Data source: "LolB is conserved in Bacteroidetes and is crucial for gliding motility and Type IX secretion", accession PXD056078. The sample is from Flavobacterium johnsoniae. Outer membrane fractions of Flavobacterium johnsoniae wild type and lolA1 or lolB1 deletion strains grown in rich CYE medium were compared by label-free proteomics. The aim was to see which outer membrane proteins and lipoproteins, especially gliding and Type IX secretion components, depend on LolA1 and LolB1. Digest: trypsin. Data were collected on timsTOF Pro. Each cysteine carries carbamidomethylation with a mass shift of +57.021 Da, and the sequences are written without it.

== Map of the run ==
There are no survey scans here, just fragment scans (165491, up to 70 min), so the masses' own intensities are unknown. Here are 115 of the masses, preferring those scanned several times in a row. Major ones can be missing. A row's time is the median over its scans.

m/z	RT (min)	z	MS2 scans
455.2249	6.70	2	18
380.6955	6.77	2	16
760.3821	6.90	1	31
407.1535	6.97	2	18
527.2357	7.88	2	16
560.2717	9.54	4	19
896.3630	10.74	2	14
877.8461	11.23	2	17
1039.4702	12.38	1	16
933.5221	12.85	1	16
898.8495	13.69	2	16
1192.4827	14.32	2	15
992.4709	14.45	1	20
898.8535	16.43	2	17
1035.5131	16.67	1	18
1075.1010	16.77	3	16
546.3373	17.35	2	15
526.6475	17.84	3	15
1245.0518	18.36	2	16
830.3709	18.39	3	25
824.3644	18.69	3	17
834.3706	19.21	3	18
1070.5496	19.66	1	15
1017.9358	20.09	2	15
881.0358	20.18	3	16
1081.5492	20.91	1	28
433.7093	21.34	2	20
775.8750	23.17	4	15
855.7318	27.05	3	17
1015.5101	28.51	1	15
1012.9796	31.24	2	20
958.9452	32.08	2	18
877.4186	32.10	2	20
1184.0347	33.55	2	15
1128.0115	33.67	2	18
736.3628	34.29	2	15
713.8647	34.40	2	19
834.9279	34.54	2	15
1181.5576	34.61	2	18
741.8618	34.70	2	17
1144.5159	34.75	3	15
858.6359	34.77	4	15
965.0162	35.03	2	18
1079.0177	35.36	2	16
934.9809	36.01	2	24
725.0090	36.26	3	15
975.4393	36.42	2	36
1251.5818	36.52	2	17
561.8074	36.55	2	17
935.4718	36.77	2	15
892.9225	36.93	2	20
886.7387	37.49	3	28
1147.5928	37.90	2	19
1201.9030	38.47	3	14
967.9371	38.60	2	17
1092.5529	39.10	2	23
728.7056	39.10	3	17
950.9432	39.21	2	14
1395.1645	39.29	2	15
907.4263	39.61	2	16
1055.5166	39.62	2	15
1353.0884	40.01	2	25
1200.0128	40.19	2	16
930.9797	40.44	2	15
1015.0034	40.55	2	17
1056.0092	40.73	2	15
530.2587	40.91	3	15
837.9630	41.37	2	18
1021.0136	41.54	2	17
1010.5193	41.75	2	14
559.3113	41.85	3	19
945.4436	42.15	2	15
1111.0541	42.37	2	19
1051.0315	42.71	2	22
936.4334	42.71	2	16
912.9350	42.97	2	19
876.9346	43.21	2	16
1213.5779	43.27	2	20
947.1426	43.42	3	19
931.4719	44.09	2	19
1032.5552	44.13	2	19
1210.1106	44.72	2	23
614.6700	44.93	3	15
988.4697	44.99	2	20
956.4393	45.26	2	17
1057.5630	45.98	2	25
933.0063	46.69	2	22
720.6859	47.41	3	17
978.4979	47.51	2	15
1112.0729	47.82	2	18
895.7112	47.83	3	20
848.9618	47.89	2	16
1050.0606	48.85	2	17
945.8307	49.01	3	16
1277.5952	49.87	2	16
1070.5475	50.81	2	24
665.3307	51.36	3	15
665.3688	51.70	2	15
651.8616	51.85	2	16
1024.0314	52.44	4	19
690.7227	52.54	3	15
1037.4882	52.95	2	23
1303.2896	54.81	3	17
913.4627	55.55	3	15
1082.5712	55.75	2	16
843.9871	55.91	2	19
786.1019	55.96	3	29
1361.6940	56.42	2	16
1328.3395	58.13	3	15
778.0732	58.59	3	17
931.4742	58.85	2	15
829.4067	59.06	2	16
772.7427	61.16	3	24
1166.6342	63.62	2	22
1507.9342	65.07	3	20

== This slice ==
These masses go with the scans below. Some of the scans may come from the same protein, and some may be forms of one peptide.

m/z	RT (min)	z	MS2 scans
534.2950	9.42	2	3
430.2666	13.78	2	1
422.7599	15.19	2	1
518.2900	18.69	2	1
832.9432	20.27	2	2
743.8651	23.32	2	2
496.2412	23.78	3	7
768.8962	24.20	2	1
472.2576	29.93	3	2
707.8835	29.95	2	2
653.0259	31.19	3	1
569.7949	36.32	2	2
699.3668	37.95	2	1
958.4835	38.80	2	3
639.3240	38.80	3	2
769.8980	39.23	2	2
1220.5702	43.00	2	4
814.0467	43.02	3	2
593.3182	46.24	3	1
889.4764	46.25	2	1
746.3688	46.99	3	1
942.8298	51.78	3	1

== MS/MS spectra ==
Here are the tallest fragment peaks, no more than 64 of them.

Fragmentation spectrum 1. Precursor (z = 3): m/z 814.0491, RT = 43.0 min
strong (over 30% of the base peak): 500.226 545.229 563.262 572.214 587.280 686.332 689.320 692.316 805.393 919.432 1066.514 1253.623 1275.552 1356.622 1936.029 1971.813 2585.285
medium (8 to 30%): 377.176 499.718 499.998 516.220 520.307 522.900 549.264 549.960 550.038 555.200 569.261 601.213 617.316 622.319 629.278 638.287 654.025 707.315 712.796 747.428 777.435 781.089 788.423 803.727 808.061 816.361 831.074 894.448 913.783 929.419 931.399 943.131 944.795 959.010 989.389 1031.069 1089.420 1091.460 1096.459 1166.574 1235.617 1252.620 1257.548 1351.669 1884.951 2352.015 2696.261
Peptide call: VGTEEAVENCVSVFNIESDDVK
Posterior probability: 99%
Competing matches: none found
Assigned peaks: 692.316 = y6, 1066.514 = y9, 686.332 = b7, 1356.622 = b13-H2O, 919.432 = y8, 805.393 = y7, 563.262 = y5, 1253.623 = y11 isotope, 1275.552 = b12, 1257.548 = b12-H2O, 1252.620 = y11, 569.261 = b6-H2O, 929.419 = b9, 1351.669 = y12, 516.220 = b5

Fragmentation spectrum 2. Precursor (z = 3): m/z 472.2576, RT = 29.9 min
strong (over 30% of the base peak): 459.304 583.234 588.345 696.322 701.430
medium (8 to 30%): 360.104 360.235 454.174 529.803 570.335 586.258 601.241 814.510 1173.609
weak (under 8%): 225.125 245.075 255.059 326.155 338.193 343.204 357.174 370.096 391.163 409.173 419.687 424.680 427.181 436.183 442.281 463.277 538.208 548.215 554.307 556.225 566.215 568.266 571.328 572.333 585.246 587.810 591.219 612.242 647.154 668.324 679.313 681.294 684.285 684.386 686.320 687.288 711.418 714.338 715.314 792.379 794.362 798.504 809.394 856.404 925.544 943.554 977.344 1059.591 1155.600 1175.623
Peptide call: QIDDEIIEVGKR
Posterior probability: 99%
Competing matches: none found
Assigned peaks: 701.430 = y6, 588.345 = y5, 459.304 = y4, 583.234 = b5-H2O, 696.322 = b6-H2O, 814.510 = y7, 360.104 = int. DDE, 360.235 = y3, 601.241 = b5, 1173.609 = y10, 570.335 = y5-H2O, 343.204 = y3-NH3, 809.394 = b7-H2O, 1155.600 = y10-H2O, 714.338 = b6, 925.544 = y8-H2O, 442.281 = y4-NH3, 943.554 = y8, 357.174 = b3, 245.075 = int. DE, 463.277 = y8-H2O++, 225.125 = b2-NH3

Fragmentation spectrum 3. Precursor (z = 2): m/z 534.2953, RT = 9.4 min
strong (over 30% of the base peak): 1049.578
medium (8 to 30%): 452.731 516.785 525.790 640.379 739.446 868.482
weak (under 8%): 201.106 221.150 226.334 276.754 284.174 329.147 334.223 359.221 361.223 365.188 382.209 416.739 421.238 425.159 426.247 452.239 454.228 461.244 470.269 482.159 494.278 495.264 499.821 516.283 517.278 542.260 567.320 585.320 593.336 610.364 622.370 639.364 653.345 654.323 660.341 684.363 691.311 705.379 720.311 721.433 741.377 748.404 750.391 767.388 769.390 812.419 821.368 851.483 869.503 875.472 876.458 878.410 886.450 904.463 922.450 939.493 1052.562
Peptide call: QAEVDKLHK
Posterior probability: 99%
Competing matches: none found
Assigned peaks: 640.379 = y5, 868.482 = y7, 739.446 = y6, 525.790 = precursor-NH3++, 452.731 = b8-NH3++, 622.370 = y5-H2O, 452.239 = b8-H2O++, 284.174 = y2, 767.388 = b7-NH3, 361.223 = y6-H2O++, 721.433 = y6-H2O, 904.463 = b8-NH3, 329.147 = b3, 461.244 = b8++, 470.269 = y8++

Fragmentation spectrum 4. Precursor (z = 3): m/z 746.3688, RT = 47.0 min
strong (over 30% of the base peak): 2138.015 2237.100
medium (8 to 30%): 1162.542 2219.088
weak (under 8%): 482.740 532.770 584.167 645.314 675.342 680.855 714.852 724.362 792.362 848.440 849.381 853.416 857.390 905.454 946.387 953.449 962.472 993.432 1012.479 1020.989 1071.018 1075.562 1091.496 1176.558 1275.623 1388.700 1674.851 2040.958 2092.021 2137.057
Peptide call: VPDTESDLPHALLGMQWAEK
Posterior probability: 90%
Competing matches: none found
Assigned peaks: 2138.015 = y19, 1162.542 = b11, 2040.958 = y18, 1091.496 = b10, 962.472 = y8, 1388.700 = b13, 849.381 = y7, 1012.479 = y18-NH3++, 848.440 = y15++, 1275.623 = b12, 792.362 = y6, 1020.989 = y18++, 857.390 = b8, 1075.562 = y9

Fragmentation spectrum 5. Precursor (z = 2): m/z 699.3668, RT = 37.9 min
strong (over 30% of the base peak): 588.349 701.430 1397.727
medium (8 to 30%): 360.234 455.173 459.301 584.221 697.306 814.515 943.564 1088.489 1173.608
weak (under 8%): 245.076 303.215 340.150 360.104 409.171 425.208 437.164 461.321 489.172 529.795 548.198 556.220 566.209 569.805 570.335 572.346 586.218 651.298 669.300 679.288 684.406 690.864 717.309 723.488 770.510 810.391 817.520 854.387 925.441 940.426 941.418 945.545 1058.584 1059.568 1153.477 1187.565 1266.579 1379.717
Against scan 2, this peptide measures about 17.03 Da lighter. The peaks in common include that scan's y3, y4, y5, y6, y7, y8 and y10. Moved by the same mass: that scan's b3 to 340.150, b5 to 584.221, b6 to 697.306.
Peptide call: (pyro)-QIDDEIIEVGKR
Posterior probability: 99%
Competing matches: none found
Assigned peaks: 1397.727 = precursor, 701.430 = y6, 588.349 = y5, 584.221 = b5, 697.306 = b6, 455.173 = b4, 814.515 = y7, 943.564 = y8, 459.301 = y4, 360.234 = y3, 1173.608 = y10, 360.104 = int. DDE, 810.391 = b7, 566.209 = b5-H2O, 529.795 = y9++, 245.076 = int. DE, 570.335 = y5-H2O, 340.150 = b3, 1058.584 = y9, 437.164 = b4-H2O, 684.406 = y6-NH3, 303.215 = y2, 690.864 = precursor-NH3++, 679.288 = b6-H2O

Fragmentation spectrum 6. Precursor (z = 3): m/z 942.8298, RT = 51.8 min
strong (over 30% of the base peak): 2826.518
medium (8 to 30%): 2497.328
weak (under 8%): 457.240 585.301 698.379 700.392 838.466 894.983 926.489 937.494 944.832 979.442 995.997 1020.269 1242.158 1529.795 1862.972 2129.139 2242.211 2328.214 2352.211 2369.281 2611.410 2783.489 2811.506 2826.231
Peptide call: SQLQQLEVISGLSAEEAKEQLVEGLK
Posterior probability: 60%
Competing matches: none found
Assigned peaks: 2826.518 = precursor, 2129.139 = y20, 2611.410 = y24, 2242.211 = y21, 585.301 = b5, 698.379 = b6, 457.240 = b4, 926.489 = b8

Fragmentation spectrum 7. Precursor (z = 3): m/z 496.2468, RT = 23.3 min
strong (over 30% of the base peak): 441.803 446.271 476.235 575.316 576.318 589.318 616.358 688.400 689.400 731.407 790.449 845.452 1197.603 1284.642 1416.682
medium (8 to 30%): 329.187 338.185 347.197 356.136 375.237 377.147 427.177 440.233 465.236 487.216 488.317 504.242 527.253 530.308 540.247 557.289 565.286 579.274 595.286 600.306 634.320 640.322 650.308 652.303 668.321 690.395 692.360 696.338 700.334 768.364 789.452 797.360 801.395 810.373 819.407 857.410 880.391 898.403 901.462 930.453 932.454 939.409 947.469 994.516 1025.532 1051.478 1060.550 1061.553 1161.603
Peptide call: AMSHIQETIEEAK
Posterior probability: 99%
Competing matches: none found
Assigned peaks: 1284.642 = y11, 1197.603 = y10, 589.318 = y5, 476.235 = y4, 797.360 = b7, 819.407 = y7, 427.177 = b4, 347.197 = y3, 947.469 = y8, 634.320 = y11-NH3++, 668.321 = b6, 465.236 = y8-H2O++, 898.403 = b8, 329.187 = y3-H2O, 1061.553 = y9 isotope, 880.391 = b8-H2O, 1060.550 = y9, 930.453 = y8-NH3, 801.395 = y7-H2O, 640.322 = a6, 356.136 = int. MSH, 650.308 = b6-H2O
Another precursor seems to contribute: FNDQLVTR [z=2] - 375.237 = y3, 377.147 = b3, 488.317 = y4, 731.407 = y6, 845.452 = y7

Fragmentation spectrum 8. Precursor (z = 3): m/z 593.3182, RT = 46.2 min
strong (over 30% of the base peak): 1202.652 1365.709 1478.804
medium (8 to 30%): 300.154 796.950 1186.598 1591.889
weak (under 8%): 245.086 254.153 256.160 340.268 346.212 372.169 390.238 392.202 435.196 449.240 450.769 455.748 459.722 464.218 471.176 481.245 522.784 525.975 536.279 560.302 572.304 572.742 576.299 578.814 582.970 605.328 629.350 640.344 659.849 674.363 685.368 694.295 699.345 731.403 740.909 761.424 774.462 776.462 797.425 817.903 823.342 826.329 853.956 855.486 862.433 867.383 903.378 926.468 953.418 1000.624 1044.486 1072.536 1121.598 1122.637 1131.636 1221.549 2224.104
Peptide call: ADLLYAEIDRNPLFK
Posterior probability: 99%
Competing matches: none found
Assigned peaks: 1365.709 = y11, 1478.804 = y12, 1202.652 = y10, 1591.889 = y13, 300.154 = b3, 853.956 = y14++, 1131.636 = y9, 576.299 = b5, 674.363 = y11-H2O++, 731.403 = y12-NH3++, 774.462 = y6, 390.238 = y3-NH3

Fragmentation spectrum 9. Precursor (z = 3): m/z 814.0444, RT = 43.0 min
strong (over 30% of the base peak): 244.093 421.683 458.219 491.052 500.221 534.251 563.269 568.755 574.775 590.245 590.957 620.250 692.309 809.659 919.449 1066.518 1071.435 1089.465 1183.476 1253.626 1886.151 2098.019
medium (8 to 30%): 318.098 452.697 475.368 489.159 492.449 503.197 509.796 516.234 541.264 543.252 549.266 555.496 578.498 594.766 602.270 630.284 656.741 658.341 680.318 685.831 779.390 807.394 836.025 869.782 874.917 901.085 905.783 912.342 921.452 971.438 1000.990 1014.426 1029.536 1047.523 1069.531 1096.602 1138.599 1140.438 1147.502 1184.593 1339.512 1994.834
The same precursor as scan 1 and at about the same time. Recurring here: that scan's y5, y6, y8 and y9.
Peptide call: VGTEEAVENCVSVFNIESDDVK
Posterior probability: 90%
Competing matches: none found
Assigned peaks: 1066.518 = y9, 692.309 = y6, 1089.465 = b10, 574.775 = y10-NH3++, 563.269 = y5, 919.449 = y8, 1071.435 = b10-H2O, 503.197 = int. VENC, 318.098 = int. SDD, 516.234 = b5

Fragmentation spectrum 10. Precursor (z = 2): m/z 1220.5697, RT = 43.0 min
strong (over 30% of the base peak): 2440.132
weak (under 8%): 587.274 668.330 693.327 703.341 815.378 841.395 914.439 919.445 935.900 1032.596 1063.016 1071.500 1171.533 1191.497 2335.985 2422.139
Peptide call: VGTEEAVENCVSVFNIESDDVK
Posterior probability: 60%
Competing matches: none found
Assigned peaks: 2440.132 = precursor, 815.378 = b8, 587.274 = b6, 919.445 = y8, 668.330 = b7-H2O

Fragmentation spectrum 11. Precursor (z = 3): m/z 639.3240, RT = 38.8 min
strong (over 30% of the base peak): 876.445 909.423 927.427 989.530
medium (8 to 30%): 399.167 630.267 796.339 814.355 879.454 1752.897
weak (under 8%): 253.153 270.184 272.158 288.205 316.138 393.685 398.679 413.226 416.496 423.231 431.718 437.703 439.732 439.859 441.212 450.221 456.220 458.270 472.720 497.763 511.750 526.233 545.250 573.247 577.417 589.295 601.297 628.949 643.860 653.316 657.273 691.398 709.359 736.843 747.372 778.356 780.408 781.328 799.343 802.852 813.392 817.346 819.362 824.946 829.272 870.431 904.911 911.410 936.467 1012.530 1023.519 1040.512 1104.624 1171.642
Peptide call: HNYSAGPSILPQEVFEK
Posterior probability: 90%
Competing matches: none found
Assigned peaks: 876.445 = y7, 927.427 = b9, 909.423 = b9-H2O, 989.530 = y8, 796.339 = b8-H2O, 399.167 = b8-NH3++, 814.355 = b8, 630.267 = b6, 1040.512 = b10, 423.231 = y3, 601.297 = int. PQEVF, 1171.642 = y10-H2O, 398.679 = b8-H2O++, 643.860 = y11++, 747.372 = b14++, 573.247 = b5, 545.250 = a5, 511.750 = b10-H2O++, 1012.530 = a10

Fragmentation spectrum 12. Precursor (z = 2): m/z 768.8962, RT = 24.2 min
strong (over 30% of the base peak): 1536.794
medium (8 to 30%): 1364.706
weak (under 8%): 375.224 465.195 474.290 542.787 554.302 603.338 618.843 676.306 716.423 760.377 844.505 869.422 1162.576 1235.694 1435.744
Peptide call: TAEYNNKIEVLDK
Posterior probability: 99%
Competing matches: none found
Assigned peaks: 1536.794 = precursor, 1364.706 = y11, 603.338 = y5, 1435.744 = y12, 1162.576 = b10, 375.224 = y3, 474.290 = y4, 844.505 = y7, 465.195 = b4, 760.377 = precursor-NH3++, 716.423 = y6

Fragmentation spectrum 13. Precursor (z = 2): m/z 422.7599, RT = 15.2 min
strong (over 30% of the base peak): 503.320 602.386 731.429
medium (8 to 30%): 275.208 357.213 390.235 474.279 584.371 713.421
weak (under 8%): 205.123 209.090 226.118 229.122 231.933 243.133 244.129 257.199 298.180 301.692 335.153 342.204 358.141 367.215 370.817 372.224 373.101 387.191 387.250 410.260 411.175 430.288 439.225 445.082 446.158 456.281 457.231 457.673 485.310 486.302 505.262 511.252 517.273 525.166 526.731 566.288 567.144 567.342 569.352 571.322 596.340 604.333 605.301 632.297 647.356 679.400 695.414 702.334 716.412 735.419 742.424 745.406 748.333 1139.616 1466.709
Peptide call: IEVLDKK
Posterior probability: 90%
Competing matches: none found
Assigned peaks: 602.386 = y5, 731.429 = y6, 503.320 = y4, 390.235 = y3, 713.421 = y6-H2O, 275.208 = y2, 584.371 = y5-H2O, 357.213 = y6-H2O++, 243.133 = b2, 485.310 = y4-H2O, 342.204 = b3, 457.231 = int. EVLD, 301.692 = y5++, 244.129 = int. DK, 257.199 = y2-H2O, 456.281 = int. VLDK, 372.224 = y3-H2O

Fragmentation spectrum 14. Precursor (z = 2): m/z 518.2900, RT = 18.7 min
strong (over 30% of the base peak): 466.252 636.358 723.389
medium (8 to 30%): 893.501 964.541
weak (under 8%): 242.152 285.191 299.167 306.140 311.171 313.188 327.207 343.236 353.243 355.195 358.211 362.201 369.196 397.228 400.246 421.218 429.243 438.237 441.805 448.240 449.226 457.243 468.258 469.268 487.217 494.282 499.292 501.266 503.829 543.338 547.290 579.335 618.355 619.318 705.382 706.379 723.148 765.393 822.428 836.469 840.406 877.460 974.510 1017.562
Peptide call: AAGISGLPGHR
Posterior probability: 99%
Competing matches: none found
Assigned peaks: 723.389 = y7, 466.252 = y4, 636.358 = y6, 893.501 = y9, 964.541 = y10, 579.335 = y5, 706.379 = b9-H2O, 285.191 = a4, 836.469 = y8, 705.382 = y7-H2O, 449.226 = y4-NH3, 362.201 = y7++, 429.243 = a6, 355.195 = int. SGLP, 242.152 = int. AGI, 448.240 = y4-H2O, 313.188 = b4, 457.243 = b6, 369.196 = y3

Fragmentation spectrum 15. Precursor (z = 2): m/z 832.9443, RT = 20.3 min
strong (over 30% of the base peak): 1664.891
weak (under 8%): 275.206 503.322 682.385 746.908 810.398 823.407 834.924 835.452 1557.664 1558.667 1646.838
Peptide call: TAEYNNKIEVLDKK
Posterior probability: 90%
Competing matches: none found
Assigned peaks: 1664.891 = precursor, 682.385 = y11++, 275.206 = y2, 746.908 = y12++, 503.322 = y4

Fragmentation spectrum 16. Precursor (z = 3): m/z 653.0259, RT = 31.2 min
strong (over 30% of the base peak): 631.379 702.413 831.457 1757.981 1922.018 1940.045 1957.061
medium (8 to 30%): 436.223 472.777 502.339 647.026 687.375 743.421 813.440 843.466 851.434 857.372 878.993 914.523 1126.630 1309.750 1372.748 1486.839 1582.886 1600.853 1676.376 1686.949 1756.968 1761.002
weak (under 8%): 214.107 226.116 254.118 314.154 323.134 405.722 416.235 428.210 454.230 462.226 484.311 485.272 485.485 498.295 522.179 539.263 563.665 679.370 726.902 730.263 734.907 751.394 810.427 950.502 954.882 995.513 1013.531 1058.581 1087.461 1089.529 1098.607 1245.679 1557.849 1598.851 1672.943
Peptide call: EAASILKDANLEAENIKK
Posterior probability: 99%
Competing matches: none found
Assigned peaks: 1957.061 = precursor, 702.413 = y6, 831.457 = y7, 631.379 = y5, 647.026 = precursor-H2O+++, 878.993 = y16++, 1372.748 = y12, 1756.968 = y16, 813.440 = y7-H2O, 843.466 = y15++, 914.523 = y17++, 1126.630 = b11, 743.421 = y13++, 472.777 = y8++, 502.339 = y4, 995.513 = b10-H2O, 734.907 = y13-NH3++, 254.118 = b3-H2O, 485.272 = int. ENIK, 454.230 = b5-H2O, 1013.531 = b10, 1058.581 = y9, 405.722 = b8-H2O++, 810.427 = b8-H2O, 416.235 = y7++

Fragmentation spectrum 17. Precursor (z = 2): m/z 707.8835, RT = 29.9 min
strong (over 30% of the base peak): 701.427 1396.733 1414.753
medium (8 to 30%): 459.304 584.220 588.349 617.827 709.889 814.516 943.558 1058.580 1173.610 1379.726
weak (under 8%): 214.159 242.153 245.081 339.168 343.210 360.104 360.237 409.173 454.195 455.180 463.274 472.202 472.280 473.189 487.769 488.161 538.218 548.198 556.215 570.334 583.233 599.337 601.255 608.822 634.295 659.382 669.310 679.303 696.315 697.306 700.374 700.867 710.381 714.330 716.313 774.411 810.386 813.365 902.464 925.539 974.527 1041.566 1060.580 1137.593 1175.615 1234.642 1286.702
The same neutral mass as scan 2, at another charge and at about the same time. Recurring here: that scan's b6, y3, y4, y5, y6, y7, y8 and y10.
Peptide call: QIDDEIIEVGKR
Posterior probability: 99%
Competing matches: none found
Assigned peaks: 1414.753 = precursor, 701.427 = y6, 1173.610 = y10, 588.349 = y5, 814.516 = y7, 584.220 = b5-NH3, 1058.580 = y9, 459.304 = y4, 943.558 = y8, 360.237 = y3, 601.255 = b5, 455.180 = b4-NH3, 697.306 = b6-NH3, 1286.702 = y11, 454.195 = b4-H2O, 339.168 = b3-H2O, 360.104 = int. DDE, 472.280 = y8++, 714.330 = b6, 696.315 = b6-H2O, 472.202 = b4, 1041.566 = y9-NH3, 810.386 = b7-NH3, 570.334 = y5-H2O, 925.539 = y8-H2O, 463.274 = y8-H2O++, 583.233 = b5-H2O, 343.210 = y3-NH3, 242.153 = b2, 214.159 = a2, 473.189 = int. IDDE

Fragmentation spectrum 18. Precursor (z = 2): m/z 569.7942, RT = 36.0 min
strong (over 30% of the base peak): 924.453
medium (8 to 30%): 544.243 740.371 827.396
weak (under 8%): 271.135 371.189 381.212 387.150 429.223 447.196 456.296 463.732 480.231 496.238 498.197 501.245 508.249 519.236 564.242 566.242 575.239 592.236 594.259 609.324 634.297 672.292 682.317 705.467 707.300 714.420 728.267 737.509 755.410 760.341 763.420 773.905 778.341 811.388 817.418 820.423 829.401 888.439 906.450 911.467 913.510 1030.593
Peptide call: TIPSMLDYAK
Posterior probability: 99%
Competing matches: none found
Assigned peaks: 924.453 = y8, 827.396 = y7, 740.371 = y6, 544.243 = int. PSMLD, 609.324 = y5, 496.238 = y4, 906.450 = y8-H2O, 381.212 = y3

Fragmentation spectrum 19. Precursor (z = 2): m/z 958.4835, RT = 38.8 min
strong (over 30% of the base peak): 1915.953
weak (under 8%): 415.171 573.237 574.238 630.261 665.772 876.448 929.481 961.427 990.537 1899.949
The same neutral mass as scan 11, in a different charge state and at about the same time. Shared peaks include scan 11's b5, b6 and y7.
Peptide call: HNYSAGPSILPQEVFEK
Posterior probability: 90%
Competing matches: none found
Assigned peaks: 1915.953 = precursor, 876.448 = y7, 415.171 = b3, 573.237 = b5, 630.261 = b6

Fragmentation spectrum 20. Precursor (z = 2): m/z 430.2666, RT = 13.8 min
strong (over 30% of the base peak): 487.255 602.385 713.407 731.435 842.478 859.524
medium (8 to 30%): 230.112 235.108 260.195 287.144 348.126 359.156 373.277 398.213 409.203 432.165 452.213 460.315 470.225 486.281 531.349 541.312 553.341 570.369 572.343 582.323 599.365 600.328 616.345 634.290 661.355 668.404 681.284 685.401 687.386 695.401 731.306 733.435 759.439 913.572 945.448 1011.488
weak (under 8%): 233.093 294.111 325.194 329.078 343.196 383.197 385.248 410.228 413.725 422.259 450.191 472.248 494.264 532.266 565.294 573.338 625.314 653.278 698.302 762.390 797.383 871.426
Peptide call: KEAASILK
Posterior probability: 99%
Competing matches: none found
Assigned peaks: 602.385 = y6, 731.435 = y7, 859.524 = precursor, 713.407 = b7, 487.255 = b5, 600.328 = b6, 470.225 = b5-NH3, 260.195 = y2, 373.277 = y3, 531.349 = y5, 230.112 = int. AAS, 582.323 = b6-H2O, 695.401 = b7-H2O, 359.156 = int. EAAS, 460.315 = y4, 383.197 = b4-NH3, 343.196 = int. AASI

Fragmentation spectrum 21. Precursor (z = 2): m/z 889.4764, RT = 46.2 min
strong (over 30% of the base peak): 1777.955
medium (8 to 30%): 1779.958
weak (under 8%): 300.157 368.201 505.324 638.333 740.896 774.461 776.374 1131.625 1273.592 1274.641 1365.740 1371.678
The same neutral mass as scan 8, in a different charge state and at about the same time. Shared peaks include that scan's b3, y6 and y9.
Peptide call: ADLLYAEIDRNPLFK
Posterior probability: 90%
Competing matches: none found
Assigned peaks: 1777.955 = precursor, 1371.678 = b12, 1131.625 = y9, 774.461 = y6, 300.157 = b3, 1365.740 = y11, 776.374 = b7, 1274.641 = b11

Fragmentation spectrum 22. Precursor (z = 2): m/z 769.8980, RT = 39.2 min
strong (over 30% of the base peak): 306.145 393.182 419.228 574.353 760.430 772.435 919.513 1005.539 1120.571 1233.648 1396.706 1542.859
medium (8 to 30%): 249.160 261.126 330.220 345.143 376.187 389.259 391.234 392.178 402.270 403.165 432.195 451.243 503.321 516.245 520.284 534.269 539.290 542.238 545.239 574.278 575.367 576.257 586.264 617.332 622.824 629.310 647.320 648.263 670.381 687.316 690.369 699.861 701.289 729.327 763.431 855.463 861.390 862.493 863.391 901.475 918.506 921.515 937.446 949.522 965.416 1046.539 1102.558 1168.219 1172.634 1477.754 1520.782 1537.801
Peptide call: AAYLDSGTWATAAIK
Posterior probability: 99%
Competing matches: none found
Assigned peaks: 1005.539 = y10, 1120.571 = y11, 306.145 = b3, 419.228 = b4, 574.353 = y6, 1396.706 = y13, 760.430 = y7, 1233.648 = y12, 918.506 = y9, 503.321 = y5, 617.332 = y12++, 1102.558 = y11-H2O, 402.270 = y4, 391.234 = a4, 516.245 = b5-H2O, 901.475 = y9-NH3, 451.243 = y9-NH3++

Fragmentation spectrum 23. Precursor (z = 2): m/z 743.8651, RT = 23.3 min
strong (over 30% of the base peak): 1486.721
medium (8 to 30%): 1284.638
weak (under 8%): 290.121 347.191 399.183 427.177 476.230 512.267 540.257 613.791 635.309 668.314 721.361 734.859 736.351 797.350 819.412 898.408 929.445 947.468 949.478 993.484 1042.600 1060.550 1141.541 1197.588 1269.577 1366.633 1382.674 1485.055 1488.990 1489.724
The same neutral mass as scan 7, at another charge and at about the same time. Recurring here: scan 7's b8, y3, y4, y7, y8, y9, y10 and y11.
Peptide call: AMSHIQETIEEAK
Posterior probability: 99%
Competing matches: none found
Assigned peaks: 1486.721 = precursor, 1284.638 = y11, 947.468 = y8, 1197.588 = y10, 540.257 = b5, 1060.550 = y9, 819.412 = y7, 1269.577 = b11, 512.267 = a5, 427.177 = b4, 734.859 = precursor-H2O++, 898.408 = b8, 347.191 = y3, 797.350 = b7, 993.484 = b9-H2O, 399.183 = b7++, 668.314 = b6, 929.445 = y8-H2O, 476.230 = y4, 290.121 = b3

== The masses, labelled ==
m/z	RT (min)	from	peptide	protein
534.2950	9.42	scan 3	QAEVDKLHK	rny
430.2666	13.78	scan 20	KEAASILK	rny
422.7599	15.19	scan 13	IEVLDKK	rny
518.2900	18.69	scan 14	AAGISGLPGHR	serC
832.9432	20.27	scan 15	TAEYNNKIEVLDKK	rny
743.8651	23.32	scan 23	AMSHIQETIEEAK	rny
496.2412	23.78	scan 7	AMSHIQETIEEAK	rny
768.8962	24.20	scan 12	TAEYNNKIEVLDK	rny
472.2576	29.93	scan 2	QIDDEIIEVGKR	rny
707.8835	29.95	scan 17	QIDDEIIEVGKR	rny
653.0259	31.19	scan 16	EAASILKDANLEAENIKK	rny
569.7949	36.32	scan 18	TIPSMLDYAK	serC
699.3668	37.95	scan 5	(pyro)-QIDDEIIEVGKR	rny
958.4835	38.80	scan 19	HNYSAGPSILPQEVFEK	serC
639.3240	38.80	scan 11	HNYSAGPSILPQEVFEK	serC
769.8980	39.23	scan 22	AAYLDSGTWATAAIK	serC
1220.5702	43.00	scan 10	VGTEEAVENCVSVFNIESDDVK (uncertain)	rny, if the peptide is right
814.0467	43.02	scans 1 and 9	VGTEEAVENCVSVFNIESDDVK	rny
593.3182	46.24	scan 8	ADLLYAEIDRNPLFK	serC
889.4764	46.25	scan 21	ADLLYAEIDRNPLFK	serC
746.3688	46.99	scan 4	VPDTESDLPHALLGMQWAEK	rny
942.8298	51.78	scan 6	SQLQQLEVISGLSAEEAKEQLVEGLK (uncertain)	rny, if the peptide is right

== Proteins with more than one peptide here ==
- Scans 1, 2, 3, 4, 5, 7, 9, 12, 13, 15, 16, 17, 20 and 23: 10 peptides of Ribonuclease Y (rny, A5FNQ7). These scans cover residues 37-55, 115-137, 170-182, 200-221, 293-304 and 372-391 of its 519 residues. Scans 6 and 10 may belong here too.
- Scans 8, 11, 14, 18, 19, 21 and 22: 5 peptides of Phosphoserine aminotransferase (serC, A5FH28). These scans cover residues 4-20, 94-108, 216-225, 268-282 and 314-324 of its 356 residues.